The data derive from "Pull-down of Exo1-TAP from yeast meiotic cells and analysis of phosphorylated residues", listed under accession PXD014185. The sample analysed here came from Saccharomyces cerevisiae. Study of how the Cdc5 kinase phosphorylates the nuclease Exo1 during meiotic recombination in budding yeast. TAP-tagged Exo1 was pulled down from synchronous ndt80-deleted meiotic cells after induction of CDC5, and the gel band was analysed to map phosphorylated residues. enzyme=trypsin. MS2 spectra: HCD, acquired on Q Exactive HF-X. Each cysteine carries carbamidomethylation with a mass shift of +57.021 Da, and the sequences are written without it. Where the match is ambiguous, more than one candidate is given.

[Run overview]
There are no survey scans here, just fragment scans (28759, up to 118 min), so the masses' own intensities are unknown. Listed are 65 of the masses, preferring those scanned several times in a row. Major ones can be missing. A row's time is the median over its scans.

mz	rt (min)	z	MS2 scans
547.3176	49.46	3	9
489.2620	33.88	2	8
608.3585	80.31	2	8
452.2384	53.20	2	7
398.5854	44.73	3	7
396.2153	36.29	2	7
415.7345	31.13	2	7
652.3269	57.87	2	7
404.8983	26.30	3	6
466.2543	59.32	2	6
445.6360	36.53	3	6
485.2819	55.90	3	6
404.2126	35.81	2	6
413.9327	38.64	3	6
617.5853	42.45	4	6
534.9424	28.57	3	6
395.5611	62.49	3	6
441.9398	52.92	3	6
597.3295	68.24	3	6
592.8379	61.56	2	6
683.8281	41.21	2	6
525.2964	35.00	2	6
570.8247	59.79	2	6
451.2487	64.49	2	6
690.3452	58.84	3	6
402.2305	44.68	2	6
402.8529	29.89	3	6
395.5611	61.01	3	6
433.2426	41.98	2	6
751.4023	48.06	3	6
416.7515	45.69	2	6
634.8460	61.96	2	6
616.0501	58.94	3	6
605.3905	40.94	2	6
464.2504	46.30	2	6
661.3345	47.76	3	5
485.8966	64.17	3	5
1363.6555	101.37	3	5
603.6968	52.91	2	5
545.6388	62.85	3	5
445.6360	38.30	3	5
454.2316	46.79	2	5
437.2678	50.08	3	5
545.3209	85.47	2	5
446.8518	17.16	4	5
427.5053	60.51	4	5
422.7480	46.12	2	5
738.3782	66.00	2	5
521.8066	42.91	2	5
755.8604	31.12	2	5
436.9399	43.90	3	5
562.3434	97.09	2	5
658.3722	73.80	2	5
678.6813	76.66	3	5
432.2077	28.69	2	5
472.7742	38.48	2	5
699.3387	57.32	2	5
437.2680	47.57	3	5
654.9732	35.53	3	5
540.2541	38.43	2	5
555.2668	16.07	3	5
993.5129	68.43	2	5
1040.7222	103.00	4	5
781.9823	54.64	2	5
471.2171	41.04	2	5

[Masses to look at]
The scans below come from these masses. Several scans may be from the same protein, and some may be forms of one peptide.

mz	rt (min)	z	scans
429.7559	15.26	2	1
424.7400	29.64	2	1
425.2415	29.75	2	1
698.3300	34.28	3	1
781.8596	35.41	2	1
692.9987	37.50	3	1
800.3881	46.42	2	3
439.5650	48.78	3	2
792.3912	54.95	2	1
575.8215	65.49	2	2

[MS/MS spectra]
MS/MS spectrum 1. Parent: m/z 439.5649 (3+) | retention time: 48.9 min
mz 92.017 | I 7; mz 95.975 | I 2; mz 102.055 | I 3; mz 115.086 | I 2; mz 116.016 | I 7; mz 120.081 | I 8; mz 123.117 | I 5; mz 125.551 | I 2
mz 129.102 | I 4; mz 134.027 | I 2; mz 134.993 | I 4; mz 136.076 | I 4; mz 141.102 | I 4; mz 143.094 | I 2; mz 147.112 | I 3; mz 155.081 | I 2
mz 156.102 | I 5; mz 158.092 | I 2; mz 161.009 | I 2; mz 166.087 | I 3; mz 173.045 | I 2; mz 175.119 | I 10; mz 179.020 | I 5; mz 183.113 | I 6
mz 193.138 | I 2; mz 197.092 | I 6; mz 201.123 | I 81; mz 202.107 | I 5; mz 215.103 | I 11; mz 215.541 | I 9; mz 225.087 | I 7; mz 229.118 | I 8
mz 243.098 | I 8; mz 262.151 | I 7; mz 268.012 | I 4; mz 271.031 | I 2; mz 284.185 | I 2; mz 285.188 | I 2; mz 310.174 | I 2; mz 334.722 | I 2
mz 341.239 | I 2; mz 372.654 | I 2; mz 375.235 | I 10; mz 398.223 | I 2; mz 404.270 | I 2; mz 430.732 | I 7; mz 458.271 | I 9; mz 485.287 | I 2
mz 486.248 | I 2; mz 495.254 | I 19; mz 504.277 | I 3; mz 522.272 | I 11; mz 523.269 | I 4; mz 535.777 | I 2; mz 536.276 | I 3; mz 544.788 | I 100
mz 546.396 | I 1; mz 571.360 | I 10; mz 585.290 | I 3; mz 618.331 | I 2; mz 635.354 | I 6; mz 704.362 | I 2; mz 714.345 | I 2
Call: DIVERAEELSR
Chance of being right: 99%
Source protein: MutS protein homolog 5 (MSH5, Q12175)
Fragment assignments:
  175.119 y(1)
  262.151 y(2)
  375.235 y(3)
  504.277 y(4)
  704.362 y(6)
  430.732 y(7) 2+
  495.254 y(8) 2+
  544.788 y(9) 2+
  229.118 b(2)
  158.092 y(1)-NH3
  486.248 y(8)-H2O 2+
  535.777 y(9)-H2O 2+
  536.276 y(9)-NH3 2+
  310.174 b(3)-H2O
  201.123 a(2)
  102.055 immonium E

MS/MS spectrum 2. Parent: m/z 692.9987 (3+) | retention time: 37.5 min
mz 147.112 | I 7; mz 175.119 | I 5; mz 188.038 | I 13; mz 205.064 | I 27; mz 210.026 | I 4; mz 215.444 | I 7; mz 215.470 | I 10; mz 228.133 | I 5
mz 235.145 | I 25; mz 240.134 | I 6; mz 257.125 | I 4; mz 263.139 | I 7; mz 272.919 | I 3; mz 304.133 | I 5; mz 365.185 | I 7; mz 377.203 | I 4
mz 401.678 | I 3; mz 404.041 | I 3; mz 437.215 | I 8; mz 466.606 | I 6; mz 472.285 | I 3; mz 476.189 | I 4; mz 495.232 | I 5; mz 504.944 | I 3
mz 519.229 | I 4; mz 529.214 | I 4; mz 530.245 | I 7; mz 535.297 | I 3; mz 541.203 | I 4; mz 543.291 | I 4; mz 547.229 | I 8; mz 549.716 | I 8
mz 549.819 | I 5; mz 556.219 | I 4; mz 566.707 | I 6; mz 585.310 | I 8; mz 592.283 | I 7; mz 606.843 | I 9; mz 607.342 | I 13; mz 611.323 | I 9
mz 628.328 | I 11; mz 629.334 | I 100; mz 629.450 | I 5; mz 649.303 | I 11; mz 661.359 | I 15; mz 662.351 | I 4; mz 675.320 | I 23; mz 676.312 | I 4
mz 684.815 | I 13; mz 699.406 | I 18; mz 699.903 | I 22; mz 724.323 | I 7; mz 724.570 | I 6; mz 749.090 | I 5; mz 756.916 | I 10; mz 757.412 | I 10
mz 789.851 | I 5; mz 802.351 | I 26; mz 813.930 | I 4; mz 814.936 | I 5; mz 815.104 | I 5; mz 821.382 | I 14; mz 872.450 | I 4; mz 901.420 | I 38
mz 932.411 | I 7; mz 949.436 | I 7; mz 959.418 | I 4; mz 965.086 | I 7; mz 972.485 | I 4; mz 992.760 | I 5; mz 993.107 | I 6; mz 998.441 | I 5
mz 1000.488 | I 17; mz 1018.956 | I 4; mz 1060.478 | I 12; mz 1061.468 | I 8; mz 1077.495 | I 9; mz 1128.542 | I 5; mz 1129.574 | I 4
Call: MINRGDDVVQQCGNLTEK
Chance of being right: 90%
Source protein: MutS protein homolog 5 (MSH5, Q12175)
Fragment assignments:
  147.112 y(1)
  377.203 y(3)
  661.359 y(6)
  821.382 y(7)
  949.436 y(8)
  1077.495 y(9)
  802.351 b(7)
  401.678 b(7) 2+
  901.420 b(8)
  1000.488 b(9)
  1128.542 b(10)
  932.411 y(8)-NH3
  1060.478 y(9)-NH3
  530.245 y(9)-H2O 2+

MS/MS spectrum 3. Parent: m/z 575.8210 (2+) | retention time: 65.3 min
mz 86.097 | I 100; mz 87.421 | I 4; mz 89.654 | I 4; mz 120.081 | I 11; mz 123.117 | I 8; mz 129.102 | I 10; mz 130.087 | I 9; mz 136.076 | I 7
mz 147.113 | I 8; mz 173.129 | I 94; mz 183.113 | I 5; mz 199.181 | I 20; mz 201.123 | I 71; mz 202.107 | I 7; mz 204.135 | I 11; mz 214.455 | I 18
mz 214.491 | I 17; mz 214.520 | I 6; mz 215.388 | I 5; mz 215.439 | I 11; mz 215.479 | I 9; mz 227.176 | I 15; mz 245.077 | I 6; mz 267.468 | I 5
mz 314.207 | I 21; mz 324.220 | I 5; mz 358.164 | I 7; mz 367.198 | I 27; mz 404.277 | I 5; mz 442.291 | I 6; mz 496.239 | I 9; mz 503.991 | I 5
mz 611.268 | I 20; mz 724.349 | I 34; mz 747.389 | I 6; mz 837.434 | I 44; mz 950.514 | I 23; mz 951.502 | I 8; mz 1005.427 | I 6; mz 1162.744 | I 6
Call: SLILIDEYGK
Chance of being right: 99%
Source protein: MutS protein homolog 5 (MSH5, Q12175)
Fragment assignments:
  147.113 y(1)
  204.135 y(2)
  367.198 y(3)
  496.239 y(4)
  611.268 y(5)
  724.349 y(6)
  837.434 y(7)
  950.514 y(8)
  201.123 b(2)
  314.207 b(3)
  129.102 y(1)-H2O
  130.087 y(1)-NH3
  183.113 b(2)-H2O
  173.129 a(2)
  199.181 internal-LI-CO
  227.176 internal-LI
  245.077 internal-DE
  86.097 immonium L/I
  136.076 immonium Y

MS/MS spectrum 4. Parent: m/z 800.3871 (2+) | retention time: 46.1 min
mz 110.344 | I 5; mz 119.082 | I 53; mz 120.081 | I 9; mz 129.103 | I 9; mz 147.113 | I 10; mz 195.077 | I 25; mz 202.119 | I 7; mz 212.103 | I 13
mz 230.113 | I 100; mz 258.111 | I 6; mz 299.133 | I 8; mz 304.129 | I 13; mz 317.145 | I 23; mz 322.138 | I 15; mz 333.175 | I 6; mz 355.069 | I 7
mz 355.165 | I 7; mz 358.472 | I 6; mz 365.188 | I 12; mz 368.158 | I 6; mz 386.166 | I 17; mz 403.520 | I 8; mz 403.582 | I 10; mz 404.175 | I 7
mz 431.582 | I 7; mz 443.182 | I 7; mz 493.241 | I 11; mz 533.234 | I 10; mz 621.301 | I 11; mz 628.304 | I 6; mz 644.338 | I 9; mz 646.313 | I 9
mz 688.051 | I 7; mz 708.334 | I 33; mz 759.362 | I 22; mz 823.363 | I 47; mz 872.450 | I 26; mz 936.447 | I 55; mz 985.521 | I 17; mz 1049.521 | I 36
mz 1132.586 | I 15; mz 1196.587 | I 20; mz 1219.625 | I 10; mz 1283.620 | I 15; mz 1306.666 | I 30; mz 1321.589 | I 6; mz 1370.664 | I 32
Call: TQSSFLLDSQQM(ox)AK
Chance of being right: 99%
Source protein: MutS protein homolog 5 (MSH5, Q12175)
Fragment assignments:
  147.113 y(1)
  365.188 y(3)
  493.241 y(4)
  621.301 y(5)
  708.334 y(6)
  823.363 y(7)
  936.447 y(8)
  1049.521 y(9)
  1196.587 y(10)
  1283.620 y(11)
  1370.664 y(12)
  230.113 b(2)
  317.145 b(3)
  404.175 b(4)
  129.103 y(1)-H2O
  644.338 y(6)-CH4SO
  759.362 y(7)-CH4SO
  872.450 y(8)-CH4SO
  1219.625 y(11)-CH4SO
  1306.666 y(12)-CH4SO
  212.103 b(2)-H2O
  299.133 b(3)-H2O
  386.166 b(4)-H2O
  533.234 b(5)-H2O
  646.313 b(6)-H2O
  202.119 a(2)
  304.129 internal-SSF-H2O
  322.138 internal-SSF
  120.081 immonium F

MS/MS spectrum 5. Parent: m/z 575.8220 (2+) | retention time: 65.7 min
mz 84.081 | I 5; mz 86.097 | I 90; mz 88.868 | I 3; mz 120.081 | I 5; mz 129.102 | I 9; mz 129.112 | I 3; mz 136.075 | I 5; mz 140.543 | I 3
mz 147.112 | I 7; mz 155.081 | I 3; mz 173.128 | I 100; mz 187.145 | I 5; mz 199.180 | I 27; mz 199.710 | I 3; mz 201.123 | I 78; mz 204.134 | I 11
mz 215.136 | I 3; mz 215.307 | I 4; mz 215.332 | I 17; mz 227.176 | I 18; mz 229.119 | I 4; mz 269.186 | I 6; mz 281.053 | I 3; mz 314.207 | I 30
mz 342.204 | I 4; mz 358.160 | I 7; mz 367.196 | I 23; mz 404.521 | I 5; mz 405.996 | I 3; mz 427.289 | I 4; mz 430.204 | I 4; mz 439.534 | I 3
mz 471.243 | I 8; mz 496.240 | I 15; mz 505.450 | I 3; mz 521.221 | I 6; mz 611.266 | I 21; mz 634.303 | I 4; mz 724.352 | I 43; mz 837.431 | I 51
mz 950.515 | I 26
Same precursor as scan 3 and at about the same time. Recurring here: that scan's y(1), y(2), y(3), y(4), y(5), y(6), y(7) and y(8).
Call: SLILIDEYGK
Chance of being right: 99%
Source protein: MutS protein homolog 5 (MSH5, Q12175)
Fragment assignments:
  147.112 y(1)
  204.134 y(2)
  367.196 y(3)
  496.240 y(4)
  611.266 y(5)
  724.352 y(6)
  837.431 y(7)
  950.515 y(8)
  201.123 b(2)
  314.207 b(3)
  427.289 b(4)
  129.102 y(1)-H2O
  173.128 a(2)
  199.180 internal-LI-CO
  227.176 internal-LI
  229.119 internal-ID
  342.204 internal-LID
  358.160 internal-IDE
  471.243 internal-LIDE
  521.221 internal-IDEY
  84.081 immonium K-NH3
  86.097 immonium L/I
  136.075 immonium Y

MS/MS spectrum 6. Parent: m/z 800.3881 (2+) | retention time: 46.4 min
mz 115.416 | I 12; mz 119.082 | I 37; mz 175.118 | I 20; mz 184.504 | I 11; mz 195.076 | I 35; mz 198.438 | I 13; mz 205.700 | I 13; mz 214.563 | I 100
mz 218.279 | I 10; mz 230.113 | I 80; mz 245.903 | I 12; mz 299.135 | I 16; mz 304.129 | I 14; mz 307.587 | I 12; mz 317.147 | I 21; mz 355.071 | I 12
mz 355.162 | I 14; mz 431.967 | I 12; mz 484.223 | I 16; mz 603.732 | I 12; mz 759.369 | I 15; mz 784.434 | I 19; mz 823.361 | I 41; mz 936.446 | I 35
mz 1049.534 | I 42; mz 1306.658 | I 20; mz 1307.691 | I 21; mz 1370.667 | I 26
The same precursor as scan 4 and at about the same time. Recurring here: that scan's b(2), b(3), y(7), y(8), y(9) and y(12).
Call: TQSSFLLDSQQM(ox)AK
Chance of being right: 90%
Source protein: MutS protein homolog 5 (MSH5, Q12175)
Fragment assignments:
  823.361 y(7)
  936.446 y(8)
  1049.534 y(9)
  1370.667 y(12)
  230.113 b(2)
  317.147 b(3)
  759.369 y(7)-CH4SO
  1306.658 y(12)-CH4SO
  299.135 b(3)-H2O

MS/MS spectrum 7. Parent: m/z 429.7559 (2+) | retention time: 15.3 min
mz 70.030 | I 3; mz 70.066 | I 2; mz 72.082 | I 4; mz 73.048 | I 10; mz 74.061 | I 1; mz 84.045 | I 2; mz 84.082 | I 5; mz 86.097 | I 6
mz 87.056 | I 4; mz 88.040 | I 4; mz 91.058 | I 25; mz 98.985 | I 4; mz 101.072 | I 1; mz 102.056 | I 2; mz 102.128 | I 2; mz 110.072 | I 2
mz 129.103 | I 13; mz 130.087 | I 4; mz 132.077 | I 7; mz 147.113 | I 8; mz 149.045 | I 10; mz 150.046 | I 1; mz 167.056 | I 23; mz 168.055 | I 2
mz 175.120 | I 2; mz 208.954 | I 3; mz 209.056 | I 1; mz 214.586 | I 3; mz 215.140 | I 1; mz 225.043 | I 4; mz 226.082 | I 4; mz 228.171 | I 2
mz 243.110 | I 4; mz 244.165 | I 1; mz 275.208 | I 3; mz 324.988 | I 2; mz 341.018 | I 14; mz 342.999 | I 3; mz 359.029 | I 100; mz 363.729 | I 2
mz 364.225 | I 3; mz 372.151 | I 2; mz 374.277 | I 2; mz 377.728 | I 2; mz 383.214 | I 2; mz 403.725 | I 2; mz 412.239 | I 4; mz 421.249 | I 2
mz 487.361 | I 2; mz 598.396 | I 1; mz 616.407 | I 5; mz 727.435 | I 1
Call: NQEIVKK
Chance of being right: 99%
Source protein: MutS protein homolog 5 (MSH5, Q12175)
Fragment assignments:
  147.113 y(1)
  275.208 y(2)
  374.277 y(3)
  487.361 y(4)
  616.407 y(5)
  243.110 b(2)
  372.151 b(3)
  129.103 y(1)-H2O
  130.087 y(1)-NH3
  598.396 y(5)-H2O
  727.435 y(6)-NH3
  363.729 y(6)-H2O 2+
  364.225 y(6)-NH3 2+
  226.082 b(2)-NH3
  87.056 a(1)
  72.082 immonium V
  84.045 immonium E-H2O
  84.082 immonium K-NH3
  86.097 immonium L/I
  101.072 immonium Q
  102.056 immonium E

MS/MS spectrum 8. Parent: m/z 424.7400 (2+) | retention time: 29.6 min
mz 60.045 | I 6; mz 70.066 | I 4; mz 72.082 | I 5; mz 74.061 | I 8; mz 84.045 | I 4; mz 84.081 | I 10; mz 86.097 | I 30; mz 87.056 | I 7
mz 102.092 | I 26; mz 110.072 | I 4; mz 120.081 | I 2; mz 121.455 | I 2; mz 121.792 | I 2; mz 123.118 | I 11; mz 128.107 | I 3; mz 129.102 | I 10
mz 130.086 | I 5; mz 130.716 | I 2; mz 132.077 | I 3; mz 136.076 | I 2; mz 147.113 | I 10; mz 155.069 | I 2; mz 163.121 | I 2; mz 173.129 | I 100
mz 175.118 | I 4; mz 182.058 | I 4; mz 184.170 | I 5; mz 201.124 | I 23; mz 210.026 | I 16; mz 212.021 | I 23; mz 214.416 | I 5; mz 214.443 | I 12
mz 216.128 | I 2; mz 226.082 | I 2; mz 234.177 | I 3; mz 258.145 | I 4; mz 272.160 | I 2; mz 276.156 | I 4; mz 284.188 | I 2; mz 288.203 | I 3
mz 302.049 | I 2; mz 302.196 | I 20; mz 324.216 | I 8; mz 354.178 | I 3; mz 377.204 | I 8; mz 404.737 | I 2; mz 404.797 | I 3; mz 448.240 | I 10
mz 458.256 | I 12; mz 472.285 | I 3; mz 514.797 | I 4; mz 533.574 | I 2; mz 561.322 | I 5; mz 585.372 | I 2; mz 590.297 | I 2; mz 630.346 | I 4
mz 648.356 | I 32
Call: SLSLATEK
Chance of being right: 99%
Source protein: MutS protein homolog 5 (MSH5, Q12175)
Fragment assignments:
  147.113 y(1)
  276.156 y(2)
  377.204 y(3)
  448.240 y(4)
  561.322 y(5)
  648.356 y(6)
  201.124 b(2)
  129.102 y(1)-H2O
  130.086 y(1)-NH3
  258.145 y(2)-H2O
  272.160 y(5)-H2O 2+
  630.346 y(6)-H2O
  60.045 a(1)
  173.129 a(2)
  74.061 immonium T
  84.045 immonium E-H2O
  84.081 immonium K-NH3
  86.097 immonium L/I

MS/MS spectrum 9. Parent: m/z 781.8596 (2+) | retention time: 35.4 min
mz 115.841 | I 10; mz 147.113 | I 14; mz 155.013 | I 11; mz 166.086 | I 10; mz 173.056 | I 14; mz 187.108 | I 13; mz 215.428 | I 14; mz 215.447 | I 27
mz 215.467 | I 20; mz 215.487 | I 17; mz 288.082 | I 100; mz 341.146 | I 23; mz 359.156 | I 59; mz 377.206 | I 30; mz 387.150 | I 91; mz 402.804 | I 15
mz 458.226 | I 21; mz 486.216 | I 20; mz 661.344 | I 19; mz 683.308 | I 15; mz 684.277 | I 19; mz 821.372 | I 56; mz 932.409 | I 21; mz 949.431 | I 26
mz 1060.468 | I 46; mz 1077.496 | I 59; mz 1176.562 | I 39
Against scan 2, this peptide measures about 514.27 Da lighter. Recurring here: that scan's y(1), y(3), y(6), y(7), y(8) and y(9). Shifted by that mass: scan 2's b(7) to 288.082 (b(3) here), b(8) to 387.150 (b(4) here), b(9) to 486.216 (b(5) here).
Call: GDDVVQQCGNLTEK
Chance of being right: 99%
Source protein: MutS protein homolog 5 (MSH5, Q12175)
Fragment assignments:
  147.113 y(1)
  377.206 y(3)
  661.344 y(6)
  821.372 y(7)
  949.431 y(8)
  1077.496 y(9)
  1176.562 y(10)
  173.056 b(2)
  288.082 b(3)
  387.150 b(4)
  486.216 b(5)
  932.409 y(8)-NH3
  1060.468 y(9)-NH3
  359.156 a(4)
  458.226 a(5)

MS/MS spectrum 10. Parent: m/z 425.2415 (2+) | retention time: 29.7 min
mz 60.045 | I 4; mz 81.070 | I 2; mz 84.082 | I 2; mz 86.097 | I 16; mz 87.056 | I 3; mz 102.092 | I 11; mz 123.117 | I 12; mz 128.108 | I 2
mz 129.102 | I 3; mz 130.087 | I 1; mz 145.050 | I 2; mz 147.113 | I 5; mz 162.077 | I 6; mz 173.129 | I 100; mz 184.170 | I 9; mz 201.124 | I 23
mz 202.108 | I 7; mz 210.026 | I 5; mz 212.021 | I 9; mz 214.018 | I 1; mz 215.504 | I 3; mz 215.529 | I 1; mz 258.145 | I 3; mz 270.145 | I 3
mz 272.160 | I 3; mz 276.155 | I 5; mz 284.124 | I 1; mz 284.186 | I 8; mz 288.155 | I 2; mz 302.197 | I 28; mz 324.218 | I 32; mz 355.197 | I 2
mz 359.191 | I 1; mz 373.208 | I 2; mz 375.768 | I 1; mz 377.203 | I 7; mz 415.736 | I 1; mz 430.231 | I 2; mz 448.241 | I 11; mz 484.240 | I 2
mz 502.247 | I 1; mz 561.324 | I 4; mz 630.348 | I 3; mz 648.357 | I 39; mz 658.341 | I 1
Call: SLSLATEK at M+1
Chance of being right: 99%
Source protein: MutS protein homolog 5 (MSH5, Q12175)
Fragment assignments:
  147.113 y(1)
  276.155 y(2)
  377.203 y(3)
  448.241 y(4)
  561.324 y(5)
  648.357 y(6)
  201.124 b(2)
  288.155 b(3)
  129.102 y(1)-H2O
  130.087 y(1)-NH3
  258.145 y(2)-H2O
  359.191 y(3)-H2O
  430.231 y(4)-H2O
  272.160 y(5)-H2O 2+
  630.348 y(6)-H2O
  270.145 b(3)-H2O
  60.045 a(1)
  173.129 a(2)
  415.736 parent-H2O 2+
  373.208 internal-SLAT
  84.082 immonium K-NH3
  86.097 immonium L/I

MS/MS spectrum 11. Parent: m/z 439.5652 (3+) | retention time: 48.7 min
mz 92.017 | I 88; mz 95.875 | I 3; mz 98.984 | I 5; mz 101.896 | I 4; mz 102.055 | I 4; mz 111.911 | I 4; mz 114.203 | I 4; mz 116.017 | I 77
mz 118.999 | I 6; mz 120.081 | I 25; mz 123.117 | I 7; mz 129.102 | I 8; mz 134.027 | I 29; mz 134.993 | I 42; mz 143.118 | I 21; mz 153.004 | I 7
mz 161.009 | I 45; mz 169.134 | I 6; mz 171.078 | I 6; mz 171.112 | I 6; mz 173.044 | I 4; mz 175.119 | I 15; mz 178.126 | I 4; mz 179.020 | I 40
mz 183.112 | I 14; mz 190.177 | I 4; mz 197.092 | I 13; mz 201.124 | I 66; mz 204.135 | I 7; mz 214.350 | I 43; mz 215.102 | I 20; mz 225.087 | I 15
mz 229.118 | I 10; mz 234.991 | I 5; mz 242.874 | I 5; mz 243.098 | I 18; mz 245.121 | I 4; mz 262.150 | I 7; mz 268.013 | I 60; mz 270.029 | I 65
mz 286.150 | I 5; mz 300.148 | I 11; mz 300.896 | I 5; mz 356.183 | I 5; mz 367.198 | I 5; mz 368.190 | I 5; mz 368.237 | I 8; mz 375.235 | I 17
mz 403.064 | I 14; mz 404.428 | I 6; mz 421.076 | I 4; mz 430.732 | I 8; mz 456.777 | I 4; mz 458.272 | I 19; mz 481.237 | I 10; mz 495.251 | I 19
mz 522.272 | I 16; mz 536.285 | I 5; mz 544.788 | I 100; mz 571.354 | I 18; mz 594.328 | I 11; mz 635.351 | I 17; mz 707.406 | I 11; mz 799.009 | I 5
The same precursor as scan 1 and at about the same time. Shared peaks include scan 1's b(2), y(1), y(2), y(3), y(7) 2+, y(8) 2+ and y(9) 2+.
Call: DIVERAEELSR
Chance of being right: 99%
Source protein: MutS protein homolog 5 (MSH5, Q12175)
Fragment assignments:
  175.119 y(1)
  262.150 y(2)
  375.235 y(3)
  430.732 y(7) 2+
  495.251 y(8) 2+
  544.788 y(9) 2+
  229.118 b(2)
  245.121 y(2)-NH3
  201.124 a(2)
  102.055 immonium E

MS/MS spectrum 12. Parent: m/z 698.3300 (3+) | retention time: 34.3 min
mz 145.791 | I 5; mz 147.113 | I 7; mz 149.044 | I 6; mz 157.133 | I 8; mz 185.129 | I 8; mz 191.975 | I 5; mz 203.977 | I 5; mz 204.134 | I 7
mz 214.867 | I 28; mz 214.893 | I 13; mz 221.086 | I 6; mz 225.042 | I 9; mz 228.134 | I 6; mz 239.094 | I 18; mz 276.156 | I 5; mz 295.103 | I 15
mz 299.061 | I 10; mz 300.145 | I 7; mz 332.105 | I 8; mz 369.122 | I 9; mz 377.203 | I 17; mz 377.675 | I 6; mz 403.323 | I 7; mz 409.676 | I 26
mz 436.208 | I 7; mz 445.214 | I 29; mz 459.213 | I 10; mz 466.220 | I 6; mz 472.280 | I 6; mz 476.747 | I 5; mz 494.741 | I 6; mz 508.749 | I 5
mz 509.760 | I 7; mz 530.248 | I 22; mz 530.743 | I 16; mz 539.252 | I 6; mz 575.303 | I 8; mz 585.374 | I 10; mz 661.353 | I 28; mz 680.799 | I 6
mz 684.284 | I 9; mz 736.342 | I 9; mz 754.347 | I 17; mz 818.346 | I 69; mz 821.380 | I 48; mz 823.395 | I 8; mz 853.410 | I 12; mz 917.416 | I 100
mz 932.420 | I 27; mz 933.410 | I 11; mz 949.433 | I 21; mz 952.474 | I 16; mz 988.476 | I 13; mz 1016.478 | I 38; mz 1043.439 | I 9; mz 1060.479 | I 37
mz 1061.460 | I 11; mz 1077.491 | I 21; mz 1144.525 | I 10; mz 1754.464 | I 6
Relative to scan 2, the neutral mass is about 15.99 Da heavier. Shared peaks include scan 2's y(1), y(3), y(6), y(7), y(8) and y(9). Moved by the same mass, divided by the ion's charge: that scan's b(7) to 818.346, b(7) 2+ to 409.676, b(8) to 917.416, b(9) to 1016.478, b(10) to 1144.525.
Call: M(ox)INRGDDVVQQCGNLTEK
Chance of being right: 99%
Source protein: MutS protein homolog 5 (MSH5, Q12175)
Fragment assignments:
  147.113 y(1)
  276.156 y(2)
  377.203 y(3)
  661.353 y(6)
  821.380 y(7)
  949.433 y(8)
  1077.491 y(9)
  539.252 y(9) 2+
  818.346 b(7)
  409.676 b(7) 2+
  917.416 b(8)
  459.213 b(8) 2+
  1016.478 b(9)
  508.749 b(9) 2+
  1144.525 b(10)
  472.280 y(4)-H2O
  932.420 y(8)-NH3
  466.220 y(8)-H2O 2+
  1060.479 y(9)-NH3
  530.248 y(9)-H2O 2+
  530.743 y(9)-NH3 2+
  754.347 b(7)-CH4SO
  853.410 b(8)-CH4SO
  228.134 internal-IN
  332.105 internal-CGN

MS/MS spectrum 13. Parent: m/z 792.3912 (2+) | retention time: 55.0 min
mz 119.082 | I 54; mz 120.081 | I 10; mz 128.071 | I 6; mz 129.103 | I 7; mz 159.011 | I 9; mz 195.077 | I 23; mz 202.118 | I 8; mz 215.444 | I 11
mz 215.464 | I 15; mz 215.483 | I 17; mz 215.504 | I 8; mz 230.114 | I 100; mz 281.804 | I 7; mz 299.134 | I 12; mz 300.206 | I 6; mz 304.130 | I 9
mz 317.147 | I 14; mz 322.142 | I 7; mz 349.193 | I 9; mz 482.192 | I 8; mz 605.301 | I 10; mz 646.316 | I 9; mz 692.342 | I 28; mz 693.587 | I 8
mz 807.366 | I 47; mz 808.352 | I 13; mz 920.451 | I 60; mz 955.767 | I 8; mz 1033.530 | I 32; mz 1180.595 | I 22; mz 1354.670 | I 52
Against scan 4, the neutral mass is about 15.99 Da lighter. Shared peaks include that scan's b(2) and b(3). Shifted by that mass: that scan's y(3) to 349.193, y(5) to 605.301, y(6) to 692.342, y(7) to 807.366, y(8) to 920.451.
Call: TQSSFLLDSQQMAK
Chance of being right: 99%
Source protein: MutS protein homolog 5 (MSH5, Q12175)
Fragment assignments:
  349.193 y(3)
  605.301 y(5)
  692.342 y(6)
  807.366 y(7)
  920.451 y(8)
  1033.530 y(9)
  1180.595 y(10)
  1354.670 y(12)
  230.114 b(2)
  317.147 b(3)
  129.103 y(1)-H2O
  299.134 b(3)-H2O
  646.316 b(6)-H2O
  202.118 a(2)
  304.130 internal-SSF-H2O
  322.142 internal-SSF
  120.081 immonium F

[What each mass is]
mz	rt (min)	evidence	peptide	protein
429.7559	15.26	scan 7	NQEIVKK	MSH5
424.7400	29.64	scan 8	SLSLATEK	MSH5
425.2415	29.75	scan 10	SLSLATEK at M+1	MSH5
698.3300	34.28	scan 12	M(ox)INRGDDVVQQCGNLTEK	MSH5
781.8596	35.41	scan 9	GDDVVQQCGNLTEK	MSH5
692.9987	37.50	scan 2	MINRGDDVVQQCGNLTEK	MSH5
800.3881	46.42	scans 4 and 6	TQSSFLLDSQQM(ox)AK	MSH5
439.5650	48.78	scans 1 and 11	DIVERAEELSR	MSH5
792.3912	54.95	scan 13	TQSSFLLDSQQMAK	MSH5
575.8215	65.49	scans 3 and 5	SLILIDEYGK	MSH5

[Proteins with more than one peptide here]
- Scans 1, 2, 3, 4, 5, 6, 7, 8, 9, 10, 11, 12 and 13: 7 peptides of MutS protein homolog 5 (MSH5, Q12175). These scans cover residues 695-726, 833-861 and 869-875 of its 901 residues.